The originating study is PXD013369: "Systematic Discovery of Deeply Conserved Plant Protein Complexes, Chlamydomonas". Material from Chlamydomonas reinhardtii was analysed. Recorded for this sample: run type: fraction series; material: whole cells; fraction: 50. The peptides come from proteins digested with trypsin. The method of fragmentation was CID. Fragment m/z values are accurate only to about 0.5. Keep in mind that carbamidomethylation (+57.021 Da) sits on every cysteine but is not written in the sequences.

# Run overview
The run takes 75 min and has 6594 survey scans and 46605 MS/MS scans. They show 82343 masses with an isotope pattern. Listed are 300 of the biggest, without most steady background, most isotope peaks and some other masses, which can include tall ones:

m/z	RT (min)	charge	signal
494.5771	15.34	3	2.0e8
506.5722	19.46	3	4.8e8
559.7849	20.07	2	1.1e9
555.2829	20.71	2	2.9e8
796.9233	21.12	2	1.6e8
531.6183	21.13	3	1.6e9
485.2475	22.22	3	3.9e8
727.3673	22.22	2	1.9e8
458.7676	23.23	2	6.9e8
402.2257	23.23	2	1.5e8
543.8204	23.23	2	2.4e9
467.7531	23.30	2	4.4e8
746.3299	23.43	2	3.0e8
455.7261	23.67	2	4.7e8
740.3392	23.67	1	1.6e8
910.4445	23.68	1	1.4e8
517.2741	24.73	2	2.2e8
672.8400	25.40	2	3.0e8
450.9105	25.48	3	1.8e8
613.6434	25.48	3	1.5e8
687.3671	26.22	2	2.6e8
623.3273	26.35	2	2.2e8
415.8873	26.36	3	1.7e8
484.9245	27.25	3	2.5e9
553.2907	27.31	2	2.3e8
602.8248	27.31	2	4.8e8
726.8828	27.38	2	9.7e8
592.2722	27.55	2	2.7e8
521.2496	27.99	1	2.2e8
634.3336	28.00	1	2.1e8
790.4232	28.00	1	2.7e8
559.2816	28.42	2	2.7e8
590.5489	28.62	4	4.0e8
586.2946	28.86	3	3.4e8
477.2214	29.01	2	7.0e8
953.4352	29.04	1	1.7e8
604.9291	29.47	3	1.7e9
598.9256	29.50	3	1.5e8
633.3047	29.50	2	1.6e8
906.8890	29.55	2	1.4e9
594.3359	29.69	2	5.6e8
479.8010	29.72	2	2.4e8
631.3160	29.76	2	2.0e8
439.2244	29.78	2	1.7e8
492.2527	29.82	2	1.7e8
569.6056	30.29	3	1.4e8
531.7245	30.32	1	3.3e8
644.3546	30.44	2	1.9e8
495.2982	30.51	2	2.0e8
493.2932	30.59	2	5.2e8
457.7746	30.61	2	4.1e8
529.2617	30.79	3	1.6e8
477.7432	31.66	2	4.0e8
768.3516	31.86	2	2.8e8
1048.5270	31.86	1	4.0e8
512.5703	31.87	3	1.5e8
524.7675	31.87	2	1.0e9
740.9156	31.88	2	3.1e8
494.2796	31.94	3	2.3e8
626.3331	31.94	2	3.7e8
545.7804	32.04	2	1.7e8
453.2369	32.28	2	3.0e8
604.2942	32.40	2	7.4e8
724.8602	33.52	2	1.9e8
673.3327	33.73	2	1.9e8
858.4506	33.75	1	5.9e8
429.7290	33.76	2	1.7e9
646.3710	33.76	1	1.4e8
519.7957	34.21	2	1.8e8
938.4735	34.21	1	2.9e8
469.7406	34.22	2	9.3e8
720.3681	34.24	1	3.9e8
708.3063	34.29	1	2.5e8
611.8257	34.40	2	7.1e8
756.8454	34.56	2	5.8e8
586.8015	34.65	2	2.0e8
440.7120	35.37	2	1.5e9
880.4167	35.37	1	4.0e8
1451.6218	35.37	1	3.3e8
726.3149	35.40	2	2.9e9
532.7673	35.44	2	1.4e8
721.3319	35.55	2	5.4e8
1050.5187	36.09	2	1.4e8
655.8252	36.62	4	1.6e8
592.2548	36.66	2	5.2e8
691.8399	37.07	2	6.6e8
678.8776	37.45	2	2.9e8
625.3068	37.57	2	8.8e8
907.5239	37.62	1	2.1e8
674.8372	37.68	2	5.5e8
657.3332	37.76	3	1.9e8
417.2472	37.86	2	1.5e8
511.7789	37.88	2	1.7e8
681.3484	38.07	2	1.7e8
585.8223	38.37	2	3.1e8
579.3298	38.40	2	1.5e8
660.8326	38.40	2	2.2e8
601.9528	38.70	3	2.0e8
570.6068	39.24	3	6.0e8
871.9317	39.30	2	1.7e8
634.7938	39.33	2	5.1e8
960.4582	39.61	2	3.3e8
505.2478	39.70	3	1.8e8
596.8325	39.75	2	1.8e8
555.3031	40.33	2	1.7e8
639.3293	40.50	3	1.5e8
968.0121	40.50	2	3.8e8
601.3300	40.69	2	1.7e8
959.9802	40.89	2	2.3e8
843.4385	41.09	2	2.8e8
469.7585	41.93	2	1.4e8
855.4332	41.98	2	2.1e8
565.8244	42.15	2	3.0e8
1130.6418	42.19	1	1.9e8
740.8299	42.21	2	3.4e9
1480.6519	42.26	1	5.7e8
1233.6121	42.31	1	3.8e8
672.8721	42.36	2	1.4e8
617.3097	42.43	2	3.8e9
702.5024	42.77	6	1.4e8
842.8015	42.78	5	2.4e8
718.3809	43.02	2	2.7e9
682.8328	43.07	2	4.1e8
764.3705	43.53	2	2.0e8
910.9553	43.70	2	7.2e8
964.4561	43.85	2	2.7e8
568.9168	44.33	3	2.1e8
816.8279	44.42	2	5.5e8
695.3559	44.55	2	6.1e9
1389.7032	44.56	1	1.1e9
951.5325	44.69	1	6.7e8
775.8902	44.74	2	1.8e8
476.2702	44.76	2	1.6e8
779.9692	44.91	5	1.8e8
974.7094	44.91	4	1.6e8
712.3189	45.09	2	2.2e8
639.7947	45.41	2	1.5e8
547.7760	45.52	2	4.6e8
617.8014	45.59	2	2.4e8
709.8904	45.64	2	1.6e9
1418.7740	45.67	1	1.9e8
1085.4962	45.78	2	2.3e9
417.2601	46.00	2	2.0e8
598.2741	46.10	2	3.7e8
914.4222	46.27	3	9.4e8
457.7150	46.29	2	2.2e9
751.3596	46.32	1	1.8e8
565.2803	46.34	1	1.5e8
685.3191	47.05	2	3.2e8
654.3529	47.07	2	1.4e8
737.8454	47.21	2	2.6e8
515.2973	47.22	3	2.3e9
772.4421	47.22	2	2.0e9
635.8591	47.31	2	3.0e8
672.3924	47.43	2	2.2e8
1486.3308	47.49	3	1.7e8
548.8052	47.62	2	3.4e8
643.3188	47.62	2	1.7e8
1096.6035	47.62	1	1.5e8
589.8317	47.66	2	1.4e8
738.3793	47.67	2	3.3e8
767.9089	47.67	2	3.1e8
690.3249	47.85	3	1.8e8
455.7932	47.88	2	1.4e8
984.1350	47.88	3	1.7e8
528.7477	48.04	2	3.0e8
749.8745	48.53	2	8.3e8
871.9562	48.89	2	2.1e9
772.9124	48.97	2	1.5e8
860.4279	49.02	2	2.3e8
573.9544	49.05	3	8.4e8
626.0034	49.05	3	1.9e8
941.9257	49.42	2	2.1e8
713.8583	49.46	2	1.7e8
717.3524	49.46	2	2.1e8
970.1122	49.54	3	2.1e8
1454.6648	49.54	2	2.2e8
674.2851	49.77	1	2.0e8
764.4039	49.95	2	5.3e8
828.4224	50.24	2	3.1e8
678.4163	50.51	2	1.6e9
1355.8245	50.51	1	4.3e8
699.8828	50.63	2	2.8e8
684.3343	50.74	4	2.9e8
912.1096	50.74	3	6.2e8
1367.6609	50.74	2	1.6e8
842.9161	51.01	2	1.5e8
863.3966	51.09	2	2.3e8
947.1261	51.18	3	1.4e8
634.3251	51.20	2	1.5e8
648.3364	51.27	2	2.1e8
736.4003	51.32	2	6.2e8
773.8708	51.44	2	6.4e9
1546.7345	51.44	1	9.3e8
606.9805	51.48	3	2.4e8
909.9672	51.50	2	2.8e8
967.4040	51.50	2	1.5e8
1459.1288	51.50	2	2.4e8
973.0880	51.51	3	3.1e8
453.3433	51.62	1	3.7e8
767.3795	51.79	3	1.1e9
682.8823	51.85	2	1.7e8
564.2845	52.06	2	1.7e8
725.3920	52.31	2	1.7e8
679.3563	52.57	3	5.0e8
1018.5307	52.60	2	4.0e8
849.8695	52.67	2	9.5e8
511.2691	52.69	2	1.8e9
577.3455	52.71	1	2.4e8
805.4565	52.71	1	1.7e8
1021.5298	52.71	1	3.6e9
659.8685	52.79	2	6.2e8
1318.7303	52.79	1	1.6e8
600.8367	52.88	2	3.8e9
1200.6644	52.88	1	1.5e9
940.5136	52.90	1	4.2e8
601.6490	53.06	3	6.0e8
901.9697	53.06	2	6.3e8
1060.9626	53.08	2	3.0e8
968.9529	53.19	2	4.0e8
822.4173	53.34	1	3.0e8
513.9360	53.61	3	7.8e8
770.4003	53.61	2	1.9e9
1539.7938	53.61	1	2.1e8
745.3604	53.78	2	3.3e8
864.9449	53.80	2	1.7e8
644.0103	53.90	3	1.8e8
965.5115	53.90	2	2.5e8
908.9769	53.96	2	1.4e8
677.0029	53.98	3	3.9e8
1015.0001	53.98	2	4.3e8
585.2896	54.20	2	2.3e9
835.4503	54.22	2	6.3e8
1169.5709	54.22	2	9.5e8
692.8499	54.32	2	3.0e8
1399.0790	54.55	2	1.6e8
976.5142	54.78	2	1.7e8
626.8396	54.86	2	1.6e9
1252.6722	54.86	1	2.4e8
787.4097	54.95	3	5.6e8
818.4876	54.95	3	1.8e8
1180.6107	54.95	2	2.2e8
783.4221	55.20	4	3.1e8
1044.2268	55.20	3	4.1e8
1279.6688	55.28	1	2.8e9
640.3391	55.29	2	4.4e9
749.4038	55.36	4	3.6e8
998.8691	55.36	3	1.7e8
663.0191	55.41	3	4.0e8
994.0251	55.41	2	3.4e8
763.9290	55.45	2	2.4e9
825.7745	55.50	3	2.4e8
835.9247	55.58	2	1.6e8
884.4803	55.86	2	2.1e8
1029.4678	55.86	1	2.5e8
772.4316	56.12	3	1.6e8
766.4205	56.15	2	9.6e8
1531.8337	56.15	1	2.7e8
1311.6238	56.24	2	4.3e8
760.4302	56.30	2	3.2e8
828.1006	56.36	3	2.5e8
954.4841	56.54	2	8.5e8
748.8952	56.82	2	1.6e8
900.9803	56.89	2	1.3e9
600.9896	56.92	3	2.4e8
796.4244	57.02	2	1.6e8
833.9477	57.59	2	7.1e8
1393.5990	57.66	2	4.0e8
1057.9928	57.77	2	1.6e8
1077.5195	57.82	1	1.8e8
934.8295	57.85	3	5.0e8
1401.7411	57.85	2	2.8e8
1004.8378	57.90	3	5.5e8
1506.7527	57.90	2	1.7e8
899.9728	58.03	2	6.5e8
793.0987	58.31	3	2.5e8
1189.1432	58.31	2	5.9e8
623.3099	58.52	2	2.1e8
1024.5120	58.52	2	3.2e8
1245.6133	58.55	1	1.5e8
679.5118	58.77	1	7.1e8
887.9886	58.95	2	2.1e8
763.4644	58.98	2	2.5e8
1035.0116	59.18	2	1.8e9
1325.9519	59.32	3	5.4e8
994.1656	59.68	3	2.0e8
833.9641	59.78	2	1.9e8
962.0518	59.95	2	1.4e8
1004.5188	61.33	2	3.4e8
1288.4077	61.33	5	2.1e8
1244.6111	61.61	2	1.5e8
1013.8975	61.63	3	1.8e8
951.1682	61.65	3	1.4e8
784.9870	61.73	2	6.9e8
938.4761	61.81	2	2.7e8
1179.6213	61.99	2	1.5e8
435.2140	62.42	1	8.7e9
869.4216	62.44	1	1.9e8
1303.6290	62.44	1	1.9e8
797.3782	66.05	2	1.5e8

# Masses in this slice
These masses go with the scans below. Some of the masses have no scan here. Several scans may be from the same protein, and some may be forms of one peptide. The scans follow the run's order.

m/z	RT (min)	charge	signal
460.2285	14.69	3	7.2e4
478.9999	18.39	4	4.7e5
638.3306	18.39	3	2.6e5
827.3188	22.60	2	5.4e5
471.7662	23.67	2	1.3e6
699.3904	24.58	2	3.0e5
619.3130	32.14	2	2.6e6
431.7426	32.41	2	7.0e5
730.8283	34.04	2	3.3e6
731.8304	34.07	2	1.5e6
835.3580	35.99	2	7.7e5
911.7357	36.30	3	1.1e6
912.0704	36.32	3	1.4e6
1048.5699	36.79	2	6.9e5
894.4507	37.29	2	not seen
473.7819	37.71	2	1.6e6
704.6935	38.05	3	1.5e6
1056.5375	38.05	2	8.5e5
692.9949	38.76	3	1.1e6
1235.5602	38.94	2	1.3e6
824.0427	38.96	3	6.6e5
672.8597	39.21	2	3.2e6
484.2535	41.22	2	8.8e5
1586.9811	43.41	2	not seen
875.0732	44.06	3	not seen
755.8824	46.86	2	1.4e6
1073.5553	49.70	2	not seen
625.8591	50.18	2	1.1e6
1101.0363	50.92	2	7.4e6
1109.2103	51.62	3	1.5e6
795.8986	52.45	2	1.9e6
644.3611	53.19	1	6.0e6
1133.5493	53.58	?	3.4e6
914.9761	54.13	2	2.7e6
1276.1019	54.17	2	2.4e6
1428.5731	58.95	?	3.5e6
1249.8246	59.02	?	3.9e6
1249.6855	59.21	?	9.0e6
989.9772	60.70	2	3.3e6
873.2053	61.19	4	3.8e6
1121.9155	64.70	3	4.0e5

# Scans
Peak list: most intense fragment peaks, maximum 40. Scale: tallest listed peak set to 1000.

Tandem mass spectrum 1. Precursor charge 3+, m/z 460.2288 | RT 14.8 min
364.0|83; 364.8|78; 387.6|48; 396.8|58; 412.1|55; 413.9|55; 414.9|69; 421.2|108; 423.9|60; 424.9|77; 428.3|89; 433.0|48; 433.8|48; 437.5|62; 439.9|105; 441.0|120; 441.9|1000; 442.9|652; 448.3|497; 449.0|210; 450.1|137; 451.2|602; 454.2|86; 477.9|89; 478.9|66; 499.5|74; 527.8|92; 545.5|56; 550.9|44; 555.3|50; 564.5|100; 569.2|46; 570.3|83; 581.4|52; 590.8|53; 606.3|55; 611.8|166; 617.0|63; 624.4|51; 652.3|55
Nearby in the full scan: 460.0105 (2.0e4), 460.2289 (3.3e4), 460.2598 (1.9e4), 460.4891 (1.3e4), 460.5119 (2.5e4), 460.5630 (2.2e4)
Annotation: 652.3: y5+ | 569.2: b6+ | 421.2: b9++
Ranked matches: {"KAPSGQGTNTFDR": 0.90}
From: Small ribosomal subunit protein uS10 domain-containing protein (CHLRE_16g660150v5, A0A2K3CTK0)

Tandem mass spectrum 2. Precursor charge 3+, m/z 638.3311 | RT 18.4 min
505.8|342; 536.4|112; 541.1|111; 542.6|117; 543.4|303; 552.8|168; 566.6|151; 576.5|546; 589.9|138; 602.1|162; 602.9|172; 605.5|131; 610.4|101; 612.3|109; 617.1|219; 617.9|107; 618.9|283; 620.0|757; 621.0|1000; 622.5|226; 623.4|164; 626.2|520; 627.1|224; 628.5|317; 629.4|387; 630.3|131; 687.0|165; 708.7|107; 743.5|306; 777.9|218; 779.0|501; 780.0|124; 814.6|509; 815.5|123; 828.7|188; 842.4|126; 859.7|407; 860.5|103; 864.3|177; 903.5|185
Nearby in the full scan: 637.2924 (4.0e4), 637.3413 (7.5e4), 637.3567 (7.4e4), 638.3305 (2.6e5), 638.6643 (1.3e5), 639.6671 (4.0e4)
Annotation: 842.4: y6+ | 505.8: y8++ | 687.0: y11++ | 743.5: y12++ | 779.0: y13++ | 814.6: y14++ | 543.4: y14+++ | 864.3: y15++ | 576.5: y15+++ | 903.5: b9+ | 536.4: b11++
Ranked matches: {"GEVAAIKPHPAQSEWHR": 0.99}
From: Aldehyde dehydrogenase domain-containing protein (CHLRE_12g501050v5, A0A2K3D385)

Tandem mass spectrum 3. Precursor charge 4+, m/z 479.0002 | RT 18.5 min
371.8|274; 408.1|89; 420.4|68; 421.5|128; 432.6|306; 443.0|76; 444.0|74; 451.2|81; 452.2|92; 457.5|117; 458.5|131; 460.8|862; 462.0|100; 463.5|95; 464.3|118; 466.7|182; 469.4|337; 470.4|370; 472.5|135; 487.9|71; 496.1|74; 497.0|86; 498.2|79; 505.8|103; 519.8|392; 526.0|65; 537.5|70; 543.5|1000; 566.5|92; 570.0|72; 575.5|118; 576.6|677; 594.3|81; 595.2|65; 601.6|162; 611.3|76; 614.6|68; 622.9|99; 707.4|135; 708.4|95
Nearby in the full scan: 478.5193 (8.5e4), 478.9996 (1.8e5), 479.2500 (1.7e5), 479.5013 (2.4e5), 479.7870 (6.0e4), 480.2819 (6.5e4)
The same neutral mass as scan 2, at another charge and at about the same time. Recurring here: scan 2's y8++, y14+++ and y15+++.
Annotation: 505.8: y8++ | 622.9: y10++ | 458.5: y11+++ | 519.8: y13+++ | 543.5: y14+++ | 576.6: y15+++ | 452.2: b9++
Ranked matches: {"GEVAAIKPHPAQSEWHR": 0.95}
From: Aldehyde dehydrogenase domain-containing protein (CHLRE_12g501050v5, A0A2K3D385)

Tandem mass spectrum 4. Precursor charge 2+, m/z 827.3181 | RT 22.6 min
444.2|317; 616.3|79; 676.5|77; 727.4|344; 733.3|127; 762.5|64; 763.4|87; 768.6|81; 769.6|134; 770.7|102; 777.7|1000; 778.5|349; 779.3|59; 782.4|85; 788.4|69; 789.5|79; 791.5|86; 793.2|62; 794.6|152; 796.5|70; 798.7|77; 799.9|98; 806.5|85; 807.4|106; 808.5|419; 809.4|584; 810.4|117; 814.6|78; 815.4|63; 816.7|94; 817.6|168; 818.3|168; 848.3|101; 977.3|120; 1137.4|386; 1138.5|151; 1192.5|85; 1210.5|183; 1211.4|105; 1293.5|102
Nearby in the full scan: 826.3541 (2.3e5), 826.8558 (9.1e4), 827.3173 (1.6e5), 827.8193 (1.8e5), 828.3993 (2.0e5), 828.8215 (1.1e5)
Annotation: 444.2: y4+ | 733.3: y6+ | 848.3: y7+ | 977.3: y8+ | 1137.4: y9+ | 1293.5: y11+ | 727.4: y12++ | 806.5: b7+ | 1210.5: b10+ | 788.4: b7-H2O+ | 1192.5: b10-H2O+ | 1138.5: y9+ 13C | 1211.4: b10+ 13C
Ranked matches: {"LSCGVCEDCEPGDR": 0.99}
From: Fe2OG dioxygenase domain-containing protein (CHLRE_10g428500v5, A0A2K3D9N9)

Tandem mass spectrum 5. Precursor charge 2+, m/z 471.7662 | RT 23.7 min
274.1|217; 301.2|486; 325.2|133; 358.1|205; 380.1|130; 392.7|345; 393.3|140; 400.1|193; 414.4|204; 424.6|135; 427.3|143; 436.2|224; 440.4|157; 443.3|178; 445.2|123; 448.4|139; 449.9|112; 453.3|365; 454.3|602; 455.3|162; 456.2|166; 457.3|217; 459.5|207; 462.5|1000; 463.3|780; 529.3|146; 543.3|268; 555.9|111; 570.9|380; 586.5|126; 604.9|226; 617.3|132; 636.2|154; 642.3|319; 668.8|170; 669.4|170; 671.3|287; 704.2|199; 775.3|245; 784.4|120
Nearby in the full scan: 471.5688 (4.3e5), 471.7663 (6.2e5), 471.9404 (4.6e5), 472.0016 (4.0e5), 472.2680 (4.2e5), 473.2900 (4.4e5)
Annotation: 301.2: y3+ | 414.4: y4+ | 543.3: y5+ | 671.3: y6+ | 784.4: y7+ | 392.7: y7++ | 436.2: y8++ | 400.1: b4+ | 529.3: b5+ | 642.3: b6+ | 462.5: p-H2O++
Ranked matches: {"ASLQELPGK": 0.99}
From: Uncharacterized protein (CHLRE_03g178400v5, A0A2K3DXJ8)

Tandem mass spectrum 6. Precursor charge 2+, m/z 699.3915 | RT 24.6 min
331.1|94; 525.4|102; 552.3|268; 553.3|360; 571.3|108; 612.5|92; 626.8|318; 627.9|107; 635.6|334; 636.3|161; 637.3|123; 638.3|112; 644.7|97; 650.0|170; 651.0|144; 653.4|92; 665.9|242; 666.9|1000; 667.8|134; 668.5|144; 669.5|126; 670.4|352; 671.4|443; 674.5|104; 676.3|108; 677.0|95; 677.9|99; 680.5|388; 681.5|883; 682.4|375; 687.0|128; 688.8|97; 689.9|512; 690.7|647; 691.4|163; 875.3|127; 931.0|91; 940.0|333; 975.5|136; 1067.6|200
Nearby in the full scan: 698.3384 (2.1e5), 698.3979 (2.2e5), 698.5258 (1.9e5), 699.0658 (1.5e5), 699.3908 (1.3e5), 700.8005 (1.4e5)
Annotation: 331.1: y3+ | 635.6: y13++ | 1067.6: b11+ | 552.3: b6-NH3+ | 690.7: p-H2O++
Ranked matches: {"KNGAVVNVGIDPSK": 0.45, "something else": 0.55}
From: Uncharacterized protein (CHLRE_01g040000v5, A8HMG7), if the peptide is right

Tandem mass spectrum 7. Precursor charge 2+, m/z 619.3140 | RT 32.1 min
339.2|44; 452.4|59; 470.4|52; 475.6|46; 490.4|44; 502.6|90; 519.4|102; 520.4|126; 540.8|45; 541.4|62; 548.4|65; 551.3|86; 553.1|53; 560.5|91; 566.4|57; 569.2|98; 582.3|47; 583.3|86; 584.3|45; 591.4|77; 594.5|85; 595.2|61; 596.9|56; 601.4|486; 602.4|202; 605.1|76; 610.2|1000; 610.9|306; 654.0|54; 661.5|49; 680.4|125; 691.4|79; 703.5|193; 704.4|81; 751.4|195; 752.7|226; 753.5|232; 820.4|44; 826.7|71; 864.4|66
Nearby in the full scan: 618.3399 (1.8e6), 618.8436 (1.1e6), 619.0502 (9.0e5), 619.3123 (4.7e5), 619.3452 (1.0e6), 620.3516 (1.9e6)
Annotation: 566.4: y4+ | 680.4: y5+ | 751.4: y6+ | 864.4: y7+ | 548.4: y4-H2O+ | 470.4: b5-NH3+ | 610.2: p-H2O++
Ranked matches: {"QSGTLANDLYR": 0.75, "something else": 0.25}
From: Uncharacterized protein (CHLRE_03g178400v5, A0A2K3DXJ8), if the peptide is right

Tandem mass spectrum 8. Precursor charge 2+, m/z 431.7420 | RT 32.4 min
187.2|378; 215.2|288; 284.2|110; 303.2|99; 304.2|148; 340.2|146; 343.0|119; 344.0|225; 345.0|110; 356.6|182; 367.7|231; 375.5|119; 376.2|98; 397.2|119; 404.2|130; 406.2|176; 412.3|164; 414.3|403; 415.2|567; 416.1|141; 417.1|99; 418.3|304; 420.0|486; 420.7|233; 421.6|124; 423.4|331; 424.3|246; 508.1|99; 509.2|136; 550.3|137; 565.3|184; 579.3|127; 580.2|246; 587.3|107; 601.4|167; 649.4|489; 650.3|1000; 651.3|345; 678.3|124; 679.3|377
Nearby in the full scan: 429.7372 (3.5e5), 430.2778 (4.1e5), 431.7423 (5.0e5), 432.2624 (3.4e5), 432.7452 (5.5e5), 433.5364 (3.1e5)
Annotation: 508.1: y4+ | 579.3: y5+ | 678.3: y6+ | 284.2: b3+ | 215.2: y2-NH3+
Ranked matches: {"ALVAFEGR": 0.50, "something else": 0.50}
From: Mg-protoporphyrin IX chelatase (CHLRE_12g510800v5, A8IKQ6), if the peptide is right

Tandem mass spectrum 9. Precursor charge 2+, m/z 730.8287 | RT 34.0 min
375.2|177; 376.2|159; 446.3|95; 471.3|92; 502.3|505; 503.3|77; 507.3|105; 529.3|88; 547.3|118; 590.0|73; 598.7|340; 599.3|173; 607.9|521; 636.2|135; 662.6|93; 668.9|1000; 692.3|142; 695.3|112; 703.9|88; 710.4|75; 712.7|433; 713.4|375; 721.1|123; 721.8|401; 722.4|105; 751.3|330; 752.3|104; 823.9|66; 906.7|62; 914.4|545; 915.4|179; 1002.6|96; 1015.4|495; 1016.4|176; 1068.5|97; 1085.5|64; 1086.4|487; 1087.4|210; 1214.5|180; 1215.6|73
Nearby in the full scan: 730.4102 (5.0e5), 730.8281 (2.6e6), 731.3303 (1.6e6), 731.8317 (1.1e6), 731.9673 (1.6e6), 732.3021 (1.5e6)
Annotation: 376.2: y4+ | 507.3: y5+ | 636.2: y6+ | 751.3: y7+ | 914.4: y8+ | 1015.4: y9+ | 1086.4: y10+ | 1214.5: y11+ | 607.9: y11++ | 375.2: b3+ | 446.3: b4+ | 547.3: b5+ | 710.4: b6+ | 1085.5: b9+ | 529.3: b5-H2O+ | 692.3: b6-H2O+ | 1068.5: b9-NH3+ or y10-H2O+ | 721.8: p-H2O++ | 752.3: y7+ 13C | 915.4: y8+ 13C | 1016.4: y9+ 13C | 1087.4: y10+ 13C | 1215.6: y11+ 13C
Ranked matches: {"FVQATYDEMSGGR": 0.99}
From: Uncharacterized protein (CHLRE_03g178400v5, A0A2K3DXJ8)

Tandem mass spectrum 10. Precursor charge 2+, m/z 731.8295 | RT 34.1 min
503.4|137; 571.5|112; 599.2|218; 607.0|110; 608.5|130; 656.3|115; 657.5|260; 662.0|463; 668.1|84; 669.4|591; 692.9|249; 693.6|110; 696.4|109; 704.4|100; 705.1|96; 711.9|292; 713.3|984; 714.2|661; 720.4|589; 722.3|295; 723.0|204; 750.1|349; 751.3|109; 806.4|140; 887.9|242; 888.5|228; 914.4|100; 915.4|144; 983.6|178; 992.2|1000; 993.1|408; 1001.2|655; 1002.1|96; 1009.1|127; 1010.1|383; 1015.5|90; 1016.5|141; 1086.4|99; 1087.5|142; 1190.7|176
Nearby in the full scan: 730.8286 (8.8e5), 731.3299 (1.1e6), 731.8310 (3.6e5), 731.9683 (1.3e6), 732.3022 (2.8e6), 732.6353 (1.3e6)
Annotation: 914.4: y8+ | 1015.5: y9+ | 1086.4: y10+ | 657.5: y12++
Ranked matches: {"FVQATYDEMSGGR picked at isotope +2": 0.70, "something else": 0.30}
From: Uncharacterized protein (CHLRE_03g178400v5, A0A2K3DXJ8), if the peptide is right

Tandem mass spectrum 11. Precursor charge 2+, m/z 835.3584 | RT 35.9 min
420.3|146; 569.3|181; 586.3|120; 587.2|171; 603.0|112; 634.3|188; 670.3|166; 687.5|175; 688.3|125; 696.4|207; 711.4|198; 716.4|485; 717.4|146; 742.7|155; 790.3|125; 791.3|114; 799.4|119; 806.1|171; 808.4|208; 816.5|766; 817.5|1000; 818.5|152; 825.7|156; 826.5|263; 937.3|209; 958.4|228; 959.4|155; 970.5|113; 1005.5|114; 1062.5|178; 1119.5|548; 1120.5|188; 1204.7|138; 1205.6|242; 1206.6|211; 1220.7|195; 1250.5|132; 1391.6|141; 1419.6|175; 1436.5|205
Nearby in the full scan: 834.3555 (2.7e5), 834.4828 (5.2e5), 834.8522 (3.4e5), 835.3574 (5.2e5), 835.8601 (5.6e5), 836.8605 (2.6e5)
Annotation: 420.3: y3+ | 716.4: y6+ | 1005.5: y8+ | 1062.5: y9+ | 1119.5: y10+ | 1220.7: y11+ | 1391.6: y13+ | 696.4: y13++ | 1250.5: b12+ | 1436.5: b13+ | 937.3: b9-NH3+ | 1419.6: b13-NH3+ | 826.5: p-H2O++ | 717.4: y6+ 13C | 1120.5: y10+ 13C
Ranked matches: {"FMGNTGGCEPQAWSK": 0.99}
From: ADP-ribosylglycohydrolase (CHLRE_11g477950v5, A0A2K3D8I0)

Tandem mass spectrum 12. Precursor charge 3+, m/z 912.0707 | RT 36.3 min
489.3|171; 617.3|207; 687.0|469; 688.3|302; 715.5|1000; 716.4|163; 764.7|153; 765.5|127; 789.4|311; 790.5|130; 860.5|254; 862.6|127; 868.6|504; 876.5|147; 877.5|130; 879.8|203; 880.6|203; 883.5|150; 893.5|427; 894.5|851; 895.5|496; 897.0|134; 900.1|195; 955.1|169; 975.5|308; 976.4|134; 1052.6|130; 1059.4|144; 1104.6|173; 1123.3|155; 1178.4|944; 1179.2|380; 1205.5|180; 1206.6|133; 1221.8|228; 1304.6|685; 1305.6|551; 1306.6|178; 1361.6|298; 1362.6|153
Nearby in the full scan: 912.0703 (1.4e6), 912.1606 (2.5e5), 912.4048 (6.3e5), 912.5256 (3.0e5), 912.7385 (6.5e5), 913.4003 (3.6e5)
Annotation: 489.3: y4+ | 617.3: y5+ | 688.3: y6+ | 789.4: y7+ | 860.5: y8+ | 975.5: y9+ | 1104.6: y10+ | 687.0: y13++ | 715.5: y14++ | 764.7: y15++ | 955.1: y19++ | 1178.4: y22++ | 1221.8: y23++ | 1205.5: b11+ | 1304.6: b12+ | 1361.6: b13+ | 879.8: b17++ | 1123.3: b22++ | 1059.4: b9-H2O+ or b21++ | 790.5: y7+ 13C | 976.4: y9+ 13C | 1206.6: b11+ 13C | 1305.6: b12+ 13C | 1362.6: b13+ 13C
Ranked matches: {"YGASPYWHDGAVGPGNEDATAQGEQR picked at isotope +1": 0.98}
From: Uncharacterized protein (CHLRE_16g649550v5, A0A2K3CSQ3)

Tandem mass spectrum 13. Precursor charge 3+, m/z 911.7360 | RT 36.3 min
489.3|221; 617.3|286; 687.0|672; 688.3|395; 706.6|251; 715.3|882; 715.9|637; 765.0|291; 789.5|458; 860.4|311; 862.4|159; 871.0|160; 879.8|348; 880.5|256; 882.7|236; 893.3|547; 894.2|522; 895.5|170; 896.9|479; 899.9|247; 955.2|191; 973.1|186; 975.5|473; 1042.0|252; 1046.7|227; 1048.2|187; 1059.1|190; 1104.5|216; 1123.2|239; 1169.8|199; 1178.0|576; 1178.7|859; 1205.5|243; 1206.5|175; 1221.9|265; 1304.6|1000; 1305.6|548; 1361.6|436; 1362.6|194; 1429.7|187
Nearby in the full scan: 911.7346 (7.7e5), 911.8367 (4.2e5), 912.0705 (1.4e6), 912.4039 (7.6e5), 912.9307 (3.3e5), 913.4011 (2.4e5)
Annotation: 489.3: y4+ | 617.3: y5+ | 688.3: y6+ | 789.5: y7+ | 860.4: y8+ | 975.5: y9+ | 1104.5: y10+ | 687.0: y13++ | 1429.7: y14+ | 715.3: y14++ | 765.0: y15++ | 955.2: y19++ | 1048.2: y20++ | 1178.0: y22++ | 1221.9: y23++ | 1205.5: b11+ | 1304.6: b12+ | 1361.6: b13+ | 879.8: b17++ | 973.1: b19++ | 1059.1: b21++ | 1123.2: b22++ | 706.6: y14-H2O++ | 871.0: b17-H2O++ | 1206.5: b11+ 13C | 1305.6: b12+ 13C | 1362.6: b13+ 13C
Ranked matches: {"YGASPYWHDGAVGPGNEDATAQGEQR": 0.99}
From: Uncharacterized protein (CHLRE_16g649550v5, A0A2K3CSQ3)

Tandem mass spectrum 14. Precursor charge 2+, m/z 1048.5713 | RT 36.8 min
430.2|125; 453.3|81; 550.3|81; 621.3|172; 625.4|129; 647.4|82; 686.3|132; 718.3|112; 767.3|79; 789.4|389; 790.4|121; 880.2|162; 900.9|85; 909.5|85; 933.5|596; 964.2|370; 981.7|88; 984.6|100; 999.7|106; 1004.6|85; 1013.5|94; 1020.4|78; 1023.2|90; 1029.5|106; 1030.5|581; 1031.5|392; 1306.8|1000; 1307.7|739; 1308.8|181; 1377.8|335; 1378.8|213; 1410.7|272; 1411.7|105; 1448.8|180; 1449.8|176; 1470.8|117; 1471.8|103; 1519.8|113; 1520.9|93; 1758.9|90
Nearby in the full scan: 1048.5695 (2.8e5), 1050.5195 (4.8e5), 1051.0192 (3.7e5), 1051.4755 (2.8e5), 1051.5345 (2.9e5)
Annotation: 909.5: y7+ | 1306.8: y11+ | 1377.8: y12+ | 1448.8: y13+ | 1519.8: y14+ | 984.6: y18++ | 790.4: b8+ | 1013.5: b11-H2O+ | 1307.7: y11+ 13C | 1378.8: y12+ 13C | 1449.8: y13+ 13C | 1520.9: y14+ 13C
Ranked matches: {"QHVPDAAALAGRAHWRLAR": 0.90, "PAPAPAAAAAPASAAAAAAPAAAAPK picked at isotope +1": 0.05}
The fragments do not clearly separate these candidates.
From: Uncharacterized protein (CHLRE_17g730483v5, A0A2K3CQW9)

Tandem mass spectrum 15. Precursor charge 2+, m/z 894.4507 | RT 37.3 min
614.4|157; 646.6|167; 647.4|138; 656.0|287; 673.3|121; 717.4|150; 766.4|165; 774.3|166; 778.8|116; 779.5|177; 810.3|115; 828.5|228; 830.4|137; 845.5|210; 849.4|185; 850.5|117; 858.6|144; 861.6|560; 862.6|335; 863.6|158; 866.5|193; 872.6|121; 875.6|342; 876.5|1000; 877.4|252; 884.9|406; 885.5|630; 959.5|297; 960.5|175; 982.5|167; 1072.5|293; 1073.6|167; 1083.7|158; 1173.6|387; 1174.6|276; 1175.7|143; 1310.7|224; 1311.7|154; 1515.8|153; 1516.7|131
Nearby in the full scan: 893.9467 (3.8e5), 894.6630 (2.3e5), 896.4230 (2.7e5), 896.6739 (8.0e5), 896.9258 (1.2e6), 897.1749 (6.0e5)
Annotation: 673.3: y6+ | 774.3: y7+ | 845.5: y8+ | 959.5: y9+ | 1072.5: y10+ | 1173.6: y11+ | 1310.7: y12+ | 656.0: y12++ | 614.4: b5+ | 828.5: b7+ | 1515.8: b14+ | 810.3: b7-H2O+ | 884.9: p-H2O++ | 960.5: y9+ 13C | 1073.6: y10+ 13C | 1174.6: y11+ 13C | 1311.7: y12+ 13C | 1516.7: b14+ 13C
Ranked matches: {"TEFVHTLNATACAVPR picked at isotope +1": 0.99}
From: serine--tRNA ligase (CHLRE_02g082877v5, A0A2K3E0P9)

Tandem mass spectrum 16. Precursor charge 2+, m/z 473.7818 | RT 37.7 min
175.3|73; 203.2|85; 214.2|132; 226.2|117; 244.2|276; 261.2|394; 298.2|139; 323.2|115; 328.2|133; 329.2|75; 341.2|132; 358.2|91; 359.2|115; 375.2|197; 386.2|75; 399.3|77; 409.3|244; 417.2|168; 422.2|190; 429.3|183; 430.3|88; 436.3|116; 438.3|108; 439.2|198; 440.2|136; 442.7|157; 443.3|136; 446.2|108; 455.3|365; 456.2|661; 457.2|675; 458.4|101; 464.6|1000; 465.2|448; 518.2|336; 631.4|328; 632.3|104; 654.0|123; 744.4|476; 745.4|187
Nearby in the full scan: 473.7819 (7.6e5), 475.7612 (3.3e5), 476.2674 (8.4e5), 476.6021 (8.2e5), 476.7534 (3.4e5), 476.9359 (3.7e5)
Annotation: 175.3: y1+ | 417.2: y3+ | 518.2: y4+ | 631.4: y5+ | 744.4: y6+ | 429.3: b4+ | 399.3: y3-H2O+ | 298.2: b3-H2O+ | 464.6: p-H2O++ | 632.3: y5+ 13C | 745.4: y6+ 13C
Ranked matches: {"TTLLTLER": 0.99}
From: Phosphoribosyl-AMP cyclohydrolase domain-containing protein (CHLRE_13g576650v5, A0A2K3D041)

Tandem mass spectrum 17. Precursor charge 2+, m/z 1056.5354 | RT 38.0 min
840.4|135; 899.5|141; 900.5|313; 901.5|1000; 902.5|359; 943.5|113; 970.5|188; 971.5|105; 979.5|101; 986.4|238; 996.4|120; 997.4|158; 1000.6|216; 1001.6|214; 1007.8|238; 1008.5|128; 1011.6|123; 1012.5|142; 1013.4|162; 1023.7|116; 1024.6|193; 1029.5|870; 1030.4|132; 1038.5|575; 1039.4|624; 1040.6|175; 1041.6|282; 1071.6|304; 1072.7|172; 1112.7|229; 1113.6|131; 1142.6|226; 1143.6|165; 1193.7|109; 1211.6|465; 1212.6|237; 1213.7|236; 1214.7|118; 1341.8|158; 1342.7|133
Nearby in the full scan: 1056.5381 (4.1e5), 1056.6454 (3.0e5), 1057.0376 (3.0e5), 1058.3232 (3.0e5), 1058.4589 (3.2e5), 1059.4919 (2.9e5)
Annotation: 901.5: y9+ | 1000.6: y10+ | 1071.6: y11+ | 1142.6: y12+ | 1213.7: y13+ | 1341.8: y14+ | 899.5: b10+ | 970.5: b11+ | 1041.6: b12+ | 1112.7: b13+ | 1211.6: b14+ | 1193.7: b14-H2O+ | 902.5: y9+ 13C | 971.5: b11+ 13C | 1072.7: y11+ 13C | 1113.6: b13+ 13C | 1143.6: y12+ 13C | 1212.6: b14+ 13C | 1214.7: y13+ 13C | 1342.7: y14+ 13C
Ranked matches: {"AASAAAEQAQAAAVGAQQAAVEK": 0.90}
From: ADP-ribosylglycohydrolase (CHLRE_11g477950v5, A0A2K3D8I0)

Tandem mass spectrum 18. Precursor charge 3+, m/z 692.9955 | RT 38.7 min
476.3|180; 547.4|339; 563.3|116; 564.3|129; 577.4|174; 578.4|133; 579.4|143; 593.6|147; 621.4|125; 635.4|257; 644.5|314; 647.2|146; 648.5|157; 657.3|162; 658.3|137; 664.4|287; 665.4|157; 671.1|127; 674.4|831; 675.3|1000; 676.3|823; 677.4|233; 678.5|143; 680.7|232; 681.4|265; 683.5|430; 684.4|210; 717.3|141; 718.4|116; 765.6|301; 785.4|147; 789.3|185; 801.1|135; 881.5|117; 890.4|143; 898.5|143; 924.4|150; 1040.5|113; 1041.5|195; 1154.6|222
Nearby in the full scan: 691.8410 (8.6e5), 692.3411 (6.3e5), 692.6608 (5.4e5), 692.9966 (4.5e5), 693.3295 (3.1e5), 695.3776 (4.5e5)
Annotation: 476.3: y4+ | 547.4: y5+ | 676.3: y6+ | 789.3: y7+ | 890.4: y8+ | 785.4: b7+ | 898.5: b8+ | 644.5: b11++ | 765.6: b13++ | 801.1: b14++ | 881.5: b8-NH3+ | 1040.5: b9-H2O+ | 635.4: b11-H2O++ | 677.4: y6+ 13C
Ranked matches: {"IREEAGELCQTLEADEGR picked at isotope +1": 0.90}
From: Phosphoribosyl-AMP cyclohydrolase domain-containing protein (CHLRE_13g576650v5, A0A2K3D041)

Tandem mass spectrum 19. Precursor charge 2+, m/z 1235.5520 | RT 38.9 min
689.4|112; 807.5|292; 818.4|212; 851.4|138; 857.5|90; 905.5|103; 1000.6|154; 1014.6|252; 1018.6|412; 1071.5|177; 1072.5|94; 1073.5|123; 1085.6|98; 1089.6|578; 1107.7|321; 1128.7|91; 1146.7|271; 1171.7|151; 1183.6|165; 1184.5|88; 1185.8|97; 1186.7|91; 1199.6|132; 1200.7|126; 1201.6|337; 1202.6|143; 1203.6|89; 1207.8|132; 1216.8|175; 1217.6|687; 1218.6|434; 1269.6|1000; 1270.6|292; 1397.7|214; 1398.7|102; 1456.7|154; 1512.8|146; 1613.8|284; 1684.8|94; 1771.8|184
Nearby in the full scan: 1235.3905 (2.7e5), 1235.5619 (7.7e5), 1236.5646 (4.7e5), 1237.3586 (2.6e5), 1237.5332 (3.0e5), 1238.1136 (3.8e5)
Annotation: 851.4: y8+ | 1014.6: y9+ | 1085.6: y10+ | 1269.6: y12+ | 1397.7: y13+ | 1512.8: y14+ | 1613.8: y15+ | 807.5: y15++ | 1684.8: y16+ | 1771.8: y17+ | 857.5: b8+ | 1073.5: b10+ | 1201.6: b11+ | 1456.7: b14+ | 1183.6: b11-H2O+ | 1202.6: b11+ 13C | 1270.6: y12+ 13C | 1398.7: y13+ 13C
Ranked matches: {"AELQQESATDQPSAYQGTADGFR": 0.90}
From: Uncharacterized protein (CHLRE_03g178400v5, A0A2K3DXJ8)

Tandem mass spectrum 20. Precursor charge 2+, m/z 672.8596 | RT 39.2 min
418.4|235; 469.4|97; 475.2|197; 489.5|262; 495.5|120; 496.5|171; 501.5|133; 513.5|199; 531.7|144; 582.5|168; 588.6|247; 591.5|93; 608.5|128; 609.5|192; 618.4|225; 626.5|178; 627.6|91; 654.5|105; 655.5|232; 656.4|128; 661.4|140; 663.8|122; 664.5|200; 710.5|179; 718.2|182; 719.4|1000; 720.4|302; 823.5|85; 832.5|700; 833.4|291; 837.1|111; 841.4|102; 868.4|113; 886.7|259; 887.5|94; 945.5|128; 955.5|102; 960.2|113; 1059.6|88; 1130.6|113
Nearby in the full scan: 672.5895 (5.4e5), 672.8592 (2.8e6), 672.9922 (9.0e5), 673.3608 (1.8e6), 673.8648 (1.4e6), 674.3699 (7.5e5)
Annotation: 418.4: y4+ | 489.5: y5+ | 618.4: y6+ | 719.4: y7+ | 832.5: y8+ | 945.5: y9+ | 1059.6: y10+ | 1130.6: y11+ | 513.5: b5+ | 626.5: b6+ | 495.5: b5-H2O+ | 496.5: b5-NH3+ | 608.5: b6-H2O+ | 609.5: b6-NH3+ | 710.5: b7-NH3+ | 627.6: b6+ 13C | 720.4: y7+ 13C | 833.4: y8+ 13C
Ranked matches: {"LTANLITEAGADR": 0.99}
From: ribose-phosphate diphosphokinase (CHLRE_08g378850v5, A0A2K3DHX3)

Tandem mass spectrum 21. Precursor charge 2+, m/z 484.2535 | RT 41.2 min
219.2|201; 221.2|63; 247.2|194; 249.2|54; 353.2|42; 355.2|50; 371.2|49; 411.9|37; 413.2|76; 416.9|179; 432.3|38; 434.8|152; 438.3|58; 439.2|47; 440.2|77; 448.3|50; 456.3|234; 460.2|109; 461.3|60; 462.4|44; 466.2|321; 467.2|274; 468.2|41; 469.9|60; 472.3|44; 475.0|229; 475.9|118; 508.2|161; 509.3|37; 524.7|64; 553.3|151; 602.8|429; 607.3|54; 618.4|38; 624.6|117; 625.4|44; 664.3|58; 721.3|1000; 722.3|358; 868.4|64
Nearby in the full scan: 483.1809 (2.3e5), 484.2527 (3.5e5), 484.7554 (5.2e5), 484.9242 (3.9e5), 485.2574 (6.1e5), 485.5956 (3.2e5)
Annotation: 508.2: y4+ | 607.3: y5+ | 664.3: y6+ | 721.3: y7+ | 868.4: y8+ | 434.8: y8++ | 247.2: b2+ | 460.2: b5+ | 219.2: a2+ | 432.3: a5+ | 618.4: a7+ | 509.3: y4+ 13C | 722.3: y7+ 13C
Ranked matches: {"VFGGVDAFR": 0.99}
From: glycerol kinase (CHLRE_04g224150v5, A0A2K3DUH4)

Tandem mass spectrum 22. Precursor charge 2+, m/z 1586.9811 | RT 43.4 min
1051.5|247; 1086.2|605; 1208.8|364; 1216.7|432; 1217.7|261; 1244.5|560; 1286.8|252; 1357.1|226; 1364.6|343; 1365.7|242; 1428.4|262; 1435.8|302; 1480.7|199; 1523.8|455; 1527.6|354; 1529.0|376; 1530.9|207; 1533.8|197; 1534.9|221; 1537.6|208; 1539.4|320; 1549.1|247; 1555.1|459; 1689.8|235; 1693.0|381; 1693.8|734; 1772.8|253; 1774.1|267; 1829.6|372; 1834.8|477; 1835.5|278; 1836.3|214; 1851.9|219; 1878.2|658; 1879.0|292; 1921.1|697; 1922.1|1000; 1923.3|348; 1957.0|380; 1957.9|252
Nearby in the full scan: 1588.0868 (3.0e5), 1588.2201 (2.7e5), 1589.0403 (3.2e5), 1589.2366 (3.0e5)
Annotation: no ion series assigned
Ranked matches: no peptide assigned

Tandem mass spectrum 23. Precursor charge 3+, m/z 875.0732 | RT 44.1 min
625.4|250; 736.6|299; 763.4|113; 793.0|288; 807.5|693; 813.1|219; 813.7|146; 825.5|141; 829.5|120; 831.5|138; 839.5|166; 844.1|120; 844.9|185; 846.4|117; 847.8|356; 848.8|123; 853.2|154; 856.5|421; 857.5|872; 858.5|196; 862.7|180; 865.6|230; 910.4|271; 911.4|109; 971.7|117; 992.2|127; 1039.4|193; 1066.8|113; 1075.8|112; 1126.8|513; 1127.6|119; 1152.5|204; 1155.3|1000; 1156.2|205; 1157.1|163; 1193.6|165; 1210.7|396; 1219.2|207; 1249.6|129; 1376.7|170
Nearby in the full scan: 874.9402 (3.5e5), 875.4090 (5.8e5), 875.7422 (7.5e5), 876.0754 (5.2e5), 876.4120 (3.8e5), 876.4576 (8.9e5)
Annotation: 853.2: y6+ | 910.4: y7+ | 1039.4: y8+ | 1152.5: y9+ | 831.5: y14++ | 992.2: y17++ | 1126.8: y20++ | 1155.3: y21++ | 1219.2: y22++ | 846.4: y23+++ | 825.5: b9+ | 736.6: b15++ | 793.0: b16++ | 857.5: b17++ | 807.5: b9-H2O+ | 911.4: y7+ 13C
Ranked matches: {"SVQGPATAIHHSDAVLEGMNDWCK": 0.90}
From: Exonuclease domain-containing protein (CHLRE_10g425800v5, A0A2K3D9I5)

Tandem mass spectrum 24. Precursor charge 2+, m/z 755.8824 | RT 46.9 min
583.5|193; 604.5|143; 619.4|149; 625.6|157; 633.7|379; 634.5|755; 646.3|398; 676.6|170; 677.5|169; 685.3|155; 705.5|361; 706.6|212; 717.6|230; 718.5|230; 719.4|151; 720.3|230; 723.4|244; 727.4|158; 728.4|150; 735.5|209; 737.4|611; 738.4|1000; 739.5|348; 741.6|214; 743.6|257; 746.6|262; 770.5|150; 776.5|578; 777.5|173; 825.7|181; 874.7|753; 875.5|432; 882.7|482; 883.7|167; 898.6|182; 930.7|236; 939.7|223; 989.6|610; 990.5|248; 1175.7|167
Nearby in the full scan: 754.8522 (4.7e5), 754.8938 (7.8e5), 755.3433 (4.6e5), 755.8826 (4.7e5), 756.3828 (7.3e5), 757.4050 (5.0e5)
Annotation: 604.5: y5+ | 705.5: y6+ | 776.5: y7+ | 875.5: y8+ | 989.6: y9+ | 1175.7: y11+ | 735.5: b7+ | 619.4: b6-NH3+ | 706.6: y6+ 13C | 777.5: y7+ 13C | 990.5: y9+ 13C
Ranked matches: {"FGMSVNVATLQDTK": 0.90}
From: Mg-protoporphyrin IX chelatase (CHLRE_12g510800v5, A8IKQ6)

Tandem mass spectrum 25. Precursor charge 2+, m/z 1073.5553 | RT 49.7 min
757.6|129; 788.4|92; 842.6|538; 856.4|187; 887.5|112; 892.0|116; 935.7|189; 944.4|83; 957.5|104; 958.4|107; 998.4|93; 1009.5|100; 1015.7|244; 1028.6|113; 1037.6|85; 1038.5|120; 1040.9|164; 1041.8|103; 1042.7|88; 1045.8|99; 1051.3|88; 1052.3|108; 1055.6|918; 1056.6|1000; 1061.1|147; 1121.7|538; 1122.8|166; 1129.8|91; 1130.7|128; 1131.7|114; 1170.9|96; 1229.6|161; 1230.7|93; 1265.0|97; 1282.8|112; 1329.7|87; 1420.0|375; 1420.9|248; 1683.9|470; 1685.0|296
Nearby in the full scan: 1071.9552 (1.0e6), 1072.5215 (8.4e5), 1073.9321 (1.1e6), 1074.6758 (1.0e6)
Annotation: 788.4: y6+ | 887.5: y7+ | 1015.7: y8+ | 1130.7: y9+ | 1229.6: y10+ | 1683.9: y14+ | 842.6: y14++ | 892.0: y15++ | 935.7: y16++ | 1230.7: y10+ 13C | 1685.0: y14+ 13C
Ranked matches: {"YISVPEEVVDKVQEENLR": 0.90}
From: U6 snRNA-associated Sm-like protein LSm4 (LSM4, A8HYN9)

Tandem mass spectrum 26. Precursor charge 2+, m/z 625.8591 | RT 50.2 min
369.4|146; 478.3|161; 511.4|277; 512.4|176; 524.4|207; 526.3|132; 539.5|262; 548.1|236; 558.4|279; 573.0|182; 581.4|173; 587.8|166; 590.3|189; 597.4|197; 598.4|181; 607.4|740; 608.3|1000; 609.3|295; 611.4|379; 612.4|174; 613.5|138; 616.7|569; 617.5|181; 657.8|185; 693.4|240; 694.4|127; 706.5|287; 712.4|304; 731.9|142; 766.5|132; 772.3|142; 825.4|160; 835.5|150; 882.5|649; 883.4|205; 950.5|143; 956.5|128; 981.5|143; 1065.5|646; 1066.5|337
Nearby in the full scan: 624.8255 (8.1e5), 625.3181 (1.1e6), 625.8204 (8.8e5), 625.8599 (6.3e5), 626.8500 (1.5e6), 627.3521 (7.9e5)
Annotation: 524.4: y4+ | 611.4: y5+ | 712.4: y6+ | 825.4: y7+ | 882.5: y8+ | 981.5: y9+ | 548.1: y10++ | 597.4: y11++ | 369.4: b4+ | 539.5: b6+ | 511.4: a6+ | 616.7: p-H2O++ | 612.4: y5+ 13C | 883.4: y8+ 13C
Ranked matches: {"GVLVGLTSFTTR": 0.99}
From: glycerol kinase (CHLRE_04g224150v5, A0A2K3DUH4)

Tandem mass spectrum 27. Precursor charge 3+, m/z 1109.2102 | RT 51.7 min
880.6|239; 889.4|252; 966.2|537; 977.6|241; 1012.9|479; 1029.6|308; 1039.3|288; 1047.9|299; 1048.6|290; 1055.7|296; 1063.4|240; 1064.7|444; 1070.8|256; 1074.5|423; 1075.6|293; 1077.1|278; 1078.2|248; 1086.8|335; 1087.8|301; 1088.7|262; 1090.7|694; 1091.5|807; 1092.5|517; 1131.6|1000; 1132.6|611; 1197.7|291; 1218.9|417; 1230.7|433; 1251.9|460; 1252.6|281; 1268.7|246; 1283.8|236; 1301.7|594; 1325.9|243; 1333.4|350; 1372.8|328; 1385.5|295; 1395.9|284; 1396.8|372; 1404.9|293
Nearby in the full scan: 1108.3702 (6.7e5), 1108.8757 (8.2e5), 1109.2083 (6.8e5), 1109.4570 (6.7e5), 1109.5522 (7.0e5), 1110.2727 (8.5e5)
Annotation: 889.4: y10+ | 1074.5: y12+ | 1131.6: y13+ | 1230.7: y14+ | 1301.7: y15+ | 1372.8: y16+ | 1064.7: y24++ | 1385.5: y31++ | 1197.7: b14+ | 1268.7: b15+ | 1396.8: b16+ | 1012.9: b23++ | 1218.9: b28++ | 1333.4: b30++ | 1039.3: b24-H2O++ | 1055.7: b12+ or y24-H2O++ | 1283.8: y29-H2O++ or y15-H2O+ | 1075.6: y12+ 13C | 1132.6: y13+ 13C
Ranked matches: {"AAAAASLGQAQDAAAQAQNTAAAAVGNAQTAAGDAAGK picked at isotope +1": 0.40, "AAAAASLGQAQDAAAQAQN[Deamidated]TAAAAVGNAQTAAGDAAGK": 0.35, "AAAAASLGQAQDAAAQAQ[Deamidated]NTAAAAVGNAQTAAGDAAGK": 0.05, "something else": 0.20}
The 1 Da shift has two readings: isotope or deamidation.
From: ADP-ribosylglycohydrolase (CHLRE_11g477950v5, A0A2K3D8I0)

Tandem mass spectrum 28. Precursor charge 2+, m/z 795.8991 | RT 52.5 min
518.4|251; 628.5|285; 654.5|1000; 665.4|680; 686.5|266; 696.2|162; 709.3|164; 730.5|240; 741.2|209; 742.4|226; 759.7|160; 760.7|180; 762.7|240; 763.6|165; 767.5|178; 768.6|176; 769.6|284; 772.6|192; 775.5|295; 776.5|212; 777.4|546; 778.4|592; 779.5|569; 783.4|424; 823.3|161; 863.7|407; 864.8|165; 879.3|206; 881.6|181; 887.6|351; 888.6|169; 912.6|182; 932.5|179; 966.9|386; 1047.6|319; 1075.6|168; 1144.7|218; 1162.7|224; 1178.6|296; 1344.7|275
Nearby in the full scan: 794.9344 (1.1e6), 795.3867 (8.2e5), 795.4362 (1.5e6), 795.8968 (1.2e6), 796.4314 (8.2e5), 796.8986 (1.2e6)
Annotation: 772.6: y6+ | 932.5: y7+ | 1047.6: y8+ | 1178.6: y9+ | 1344.7: y11-H2O+
Ranked matches: {"VEALMDCELLLER": 0.90}
From: Uncharacterized protein (CHLRE_03g178400v5, A0A2K3DXJ8)

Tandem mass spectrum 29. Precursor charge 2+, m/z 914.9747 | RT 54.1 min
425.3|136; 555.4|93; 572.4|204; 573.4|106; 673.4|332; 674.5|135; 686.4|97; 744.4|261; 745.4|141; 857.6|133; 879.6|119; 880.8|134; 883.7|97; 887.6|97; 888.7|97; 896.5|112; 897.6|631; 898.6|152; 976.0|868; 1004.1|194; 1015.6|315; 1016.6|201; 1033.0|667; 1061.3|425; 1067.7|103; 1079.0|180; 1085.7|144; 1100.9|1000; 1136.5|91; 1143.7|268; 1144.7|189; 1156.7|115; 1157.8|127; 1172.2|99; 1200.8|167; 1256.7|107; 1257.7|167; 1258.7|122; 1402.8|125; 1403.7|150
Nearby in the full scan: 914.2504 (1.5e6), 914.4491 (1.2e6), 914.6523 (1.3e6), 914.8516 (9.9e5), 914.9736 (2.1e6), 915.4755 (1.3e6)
Annotation: 425.3: y3+ | 572.4: y4+ | 673.4: y5+ | 744.4: y6+ | 857.6: y7+ | 1015.6: y9+ | 1143.7: y10+ | 1256.7: y11+ | 879.6: y16++ | 573.4: b6+ | 686.4: b7+ | 1085.7: b11+ | 1156.7: b12+ | 1257.7: b13+ | 896.5: y8-H2O+ | 1067.7: b11-H2O+ | 887.6: a9+ | 555.4: b6-H2O+ or y4-NH3+ | 897.6: b9-H2O+ or y8-NH3+ | 674.5: y5+ 13C | 745.4: y6+ 13C | 1016.6: y9+ 13C | 1144.7: y10+ 13C | 1258.7: b13+ 13C
Ranked matches: {"AAISETLQTGLATFYSR": 0.99}
From: Phosphoribosyl-AMP cyclohydrolase domain-containing protein (CHLRE_13g576650v5, A0A2K3D041)

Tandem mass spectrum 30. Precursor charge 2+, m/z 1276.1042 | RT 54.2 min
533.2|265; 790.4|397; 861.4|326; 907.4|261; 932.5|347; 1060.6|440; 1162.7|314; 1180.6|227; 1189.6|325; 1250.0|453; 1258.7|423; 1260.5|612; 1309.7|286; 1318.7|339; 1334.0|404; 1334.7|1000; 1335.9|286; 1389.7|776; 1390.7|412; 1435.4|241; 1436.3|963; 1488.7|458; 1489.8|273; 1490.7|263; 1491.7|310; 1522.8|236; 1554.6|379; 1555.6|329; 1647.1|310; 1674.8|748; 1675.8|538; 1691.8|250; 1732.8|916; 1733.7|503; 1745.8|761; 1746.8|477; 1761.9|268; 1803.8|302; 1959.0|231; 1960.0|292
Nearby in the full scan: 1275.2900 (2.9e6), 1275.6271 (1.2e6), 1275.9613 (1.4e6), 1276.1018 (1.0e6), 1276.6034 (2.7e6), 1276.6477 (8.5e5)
Annotation: 533.2: y5+ | 790.4: y8+ | 861.4: y9+ | 932.5: y10+ | 1060.6: y12+ | 1189.6: y13+ | 1318.7: y14+ | 1389.7: y15+ | 1488.7: y16+ | 1674.8: y18+ | 1745.8: y19+ | 1959.0: y22+ | 1162.7: b12+ | 1491.7: b15+ | 1761.9: b19+ | 1390.7: y15+ 13C | 1489.8: y16+ 13C | 1675.8: y18+ 13C | 1746.8: y19+ 13C | 1960.0: y22+ 13C
Ranked matches: {"FQAVFGGVAGEVAEEGAAAAADGAEEK": 0.90}
From: Uncharacterized protein (CHLRE_03g178400v5, A0A2K3DXJ8)

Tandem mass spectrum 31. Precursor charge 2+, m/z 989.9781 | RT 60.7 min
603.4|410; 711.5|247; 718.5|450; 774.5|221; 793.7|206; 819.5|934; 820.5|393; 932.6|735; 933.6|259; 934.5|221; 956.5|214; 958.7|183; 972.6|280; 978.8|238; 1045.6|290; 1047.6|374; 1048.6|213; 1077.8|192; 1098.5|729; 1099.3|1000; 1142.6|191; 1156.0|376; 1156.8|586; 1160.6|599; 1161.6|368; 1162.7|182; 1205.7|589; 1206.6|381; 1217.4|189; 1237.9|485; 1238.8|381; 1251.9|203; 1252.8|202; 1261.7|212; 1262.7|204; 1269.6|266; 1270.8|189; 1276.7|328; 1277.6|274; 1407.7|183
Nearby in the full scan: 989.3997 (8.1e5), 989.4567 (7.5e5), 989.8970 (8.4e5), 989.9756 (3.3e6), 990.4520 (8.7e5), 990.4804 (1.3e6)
Annotation: 603.4: y5+ | 718.5: y6+ | 819.5: y7+ | 932.6: y8+ | 1045.6: y9+ | 1205.7: y10+ | 1276.7: y11+ | 1407.7: y12+ | 774.5: b7+ | 934.5: b8+ | 1047.6: b9+ | 1160.6: b10+ | 1261.7: b11+ | 1142.6: b10-H2O+ | 820.5: y7+ 13C | 933.6: y8+ 13C | 1048.6: b9+ 13C | 1161.6: b10+ 13C | 1206.6: y10+ 13C | 1262.7: b11+ 13C | 1277.6: y11+ 13C
Ranked matches: {"DTIIEMACIITDGELER": 0.99}
From: Exonuclease domain-containing protein (CHLRE_10g425800v5, A0A2K3D9I5)

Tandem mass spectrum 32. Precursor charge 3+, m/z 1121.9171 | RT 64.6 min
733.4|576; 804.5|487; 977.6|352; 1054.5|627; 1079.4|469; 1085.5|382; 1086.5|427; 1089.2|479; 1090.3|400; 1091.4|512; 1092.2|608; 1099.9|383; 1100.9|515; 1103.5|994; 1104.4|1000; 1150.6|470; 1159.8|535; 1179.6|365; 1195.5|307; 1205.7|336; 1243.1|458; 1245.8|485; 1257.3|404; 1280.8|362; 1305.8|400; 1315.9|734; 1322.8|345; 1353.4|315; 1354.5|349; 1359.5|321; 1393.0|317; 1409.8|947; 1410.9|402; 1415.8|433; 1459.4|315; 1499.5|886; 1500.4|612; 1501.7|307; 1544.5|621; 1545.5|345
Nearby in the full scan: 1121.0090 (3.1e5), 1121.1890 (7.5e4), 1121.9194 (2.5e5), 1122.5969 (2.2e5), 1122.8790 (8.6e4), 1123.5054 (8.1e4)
Annotation: 733.4: y7+ | 804.5: y8+ | 1322.8: y12+ | 1409.8: y13+ | 977.6: b17++ | 1315.9: b23++ | 1359.5: b24++ | 1415.8: b25++ | 1459.4: b26++ | 1544.5: b28++ | 1159.8: y11+ or b20++ | 1410.9: y13+ 13C
Ranked matches: {"KIENLDAVADTLEELWISYNQIASLSGIEK picked at isotope +1": 0.90}
From: Dynein axonemal light chain 1 (LC1, Q9XHH2)

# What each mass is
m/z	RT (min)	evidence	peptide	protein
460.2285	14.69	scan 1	KAPSGQGTNTFDR	Small ribosomal subunit protein uS10 domain-containing protein (A0A2K3CTK0)
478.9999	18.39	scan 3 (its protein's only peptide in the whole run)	GEVAAIKPHPAQSEWHR	Aldehyde dehydrogenase domain-containing protein (A0A2K3D385) (rests on one peptide)
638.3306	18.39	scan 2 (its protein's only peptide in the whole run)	GEVAAIKPHPAQSEWHR	Aldehyde dehydrogenase domain-containing protein (A0A2K3D385) (rests on one peptide)
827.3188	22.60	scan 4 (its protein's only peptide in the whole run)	LSCGVCEDCEPGDR	Fe2OG dioxygenase domain-containing protein (A0A2K3D9N9) (rests on one peptide)
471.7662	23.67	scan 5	ASLQELPGK	Uncharacterized protein (A0A2K3DXJ8)
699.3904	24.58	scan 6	KNGAVVNVGIDPSK (only a guess)	Uncharacterized protein (A8HMG7), if the peptide is right
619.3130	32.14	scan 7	QSGTLANDLYR (uncertain)	Uncharacterized protein (A0A2K3DXJ8), if the peptide is right
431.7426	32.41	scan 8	ALVAFEGR (uncertain)	Mg-protoporphyrin IX chelatase (A8IKQ6), if the peptide is right
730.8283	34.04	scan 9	FVQATYDEMSGGR	Uncharacterized protein (A0A2K3DXJ8)
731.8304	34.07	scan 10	FVQATYDEMSGGR picked at isotope +2 (uncertain)	Uncharacterized protein (A0A2K3DXJ8), if the peptide is right
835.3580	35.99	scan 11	FMGNTGGCEPQAWSK	ADP-ribosylglycohydrolase (A0A2K3D8I0)
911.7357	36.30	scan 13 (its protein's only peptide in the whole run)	YGASPYWHDGAVGPGNEDATAQGEQR	Uncharacterized protein (A0A2K3CSQ3) (rests on one peptide)
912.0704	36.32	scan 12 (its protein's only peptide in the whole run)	YGASPYWHDGAVGPGNEDATAQGEQR picked at isotope +1	Uncharacterized protein (A0A2K3CSQ3) (rests on one peptide)
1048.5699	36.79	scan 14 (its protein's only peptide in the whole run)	QHVPDAAALAGRAHWRLAR	Uncharacterized protein (A0A2K3CQW9) (rests on one peptide)
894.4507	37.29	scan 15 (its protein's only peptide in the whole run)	TEFVHTLNATACAVPR picked at isotope +1	serine--tRNA ligase (A0A2K3E0P9) (rests on one peptide)
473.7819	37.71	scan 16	TTLLTLER	Phosphoribosyl-AMP cyclohydrolase domain-containing protein (A0A2K3D041)
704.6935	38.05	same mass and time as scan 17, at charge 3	AASAAAEQAQAAAVGAQQAAVEK	ADP-ribosylglycohydrolase (A0A2K3D8I0)
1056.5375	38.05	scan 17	AASAAAEQAQAAAVGAQQAAVEK	ADP-ribosylglycohydrolase (A0A2K3D8I0)
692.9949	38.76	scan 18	IREEAGELCQTLEADEGR picked at isotope +1	Phosphoribosyl-AMP cyclohydrolase domain-containing protein (A0A2K3D041)
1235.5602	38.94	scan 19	AELQQESATDQPSAYQGTADGFR	Uncharacterized protein (A0A2K3DXJ8)
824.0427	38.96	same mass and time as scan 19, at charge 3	AELQQESATDQPSAYQGTADGFR	Uncharacterized protein (A0A2K3DXJ8)
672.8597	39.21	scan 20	LTANLITEAGADR	ribose-phosphate diphosphokinase (A0A2K3DHX3)
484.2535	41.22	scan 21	VFGGVDAFR	glycerol kinase (A0A2K3DUH4)
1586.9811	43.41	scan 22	not assigned	-
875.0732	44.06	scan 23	SVQGPATAIHHSDAVLEGMNDWCK	Exonuclease domain-containing protein (A0A2K3D9I5)
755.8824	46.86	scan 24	FGMSVNVATLQDTK	Mg-protoporphyrin IX chelatase (A8IKQ6)
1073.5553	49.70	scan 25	YISVPEEVVDKVQEENLR	LSM4
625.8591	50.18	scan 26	GVLVGLTSFTTR	glycerol kinase (A0A2K3DUH4)
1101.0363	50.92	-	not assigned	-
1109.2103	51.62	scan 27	AAAAASLGQAQDAAAQAQNTAAAAVGNAQTAAGDAAGK picked at isotope +1 (uncertain)	ADP-ribosylglycohydrolase (A0A2K3D8I0)
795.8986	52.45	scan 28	VEALMDCELLLER	Uncharacterized protein (A0A2K3DXJ8)
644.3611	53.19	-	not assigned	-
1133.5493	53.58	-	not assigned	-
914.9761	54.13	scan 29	AAISETLQTGLATFYSR	Phosphoribosyl-AMP cyclohydrolase domain-containing protein (A0A2K3D041)
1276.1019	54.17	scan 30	FQAVFGGVAGEVAEEGAAAAADGAEEK	Uncharacterized protein (A0A2K3DXJ8)
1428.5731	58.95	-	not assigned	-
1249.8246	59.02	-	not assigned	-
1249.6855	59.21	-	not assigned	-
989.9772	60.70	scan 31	DTIIEMACIITDGELER	Exonuclease domain-containing protein (A0A2K3D9I5)
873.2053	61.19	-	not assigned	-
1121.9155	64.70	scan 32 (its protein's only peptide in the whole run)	KIENLDAVADTLEELWISYNQIASLSGIEK picked at isotope +1	LC1 (rests on one peptide)

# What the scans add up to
- Scans 5, 9, 19, 28 and 30: 5 peptides of Uncharacterized protein (CHLRE_03g178400v5, A0A2K3DXJ8). These scans cover residues 9-17, 123-145, 178-204, 340-352 and 414-426 of its 519 residues. Scans 7 and 10 may belong here too.
- Scans 11, 17 and 27: 3 peptides of ADP-ribosylglycohydrolase (CHLRE_11g477950v5, A0A2K3D8I0). These scans cover residues 79-93, 575-597 and 792-829 of its 1011 residues.
- Scans 16, 18 and 29: 3 peptides of Phosphoribosyl-AMP cyclohydrolase domain-containing protein (CHLRE_13g576650v5, A0A2K3D041). These scans cover residues 37-53, 132-139 and 174-191 of its 244 residues.
- Scans 21 and 26: 2 peptides of glycerol kinase (CHLRE_04g224150v5, A0A2K3DUH4). These scans cover residues 131-139 and 490-501 of its 669 residues.
- Scans 23 and 31: 2 peptides of Exonuclease domain-containing protein (CHLRE_10g425800v5, A0A2K3D9I5). These scans cover residues 72-112 of its 236 residues.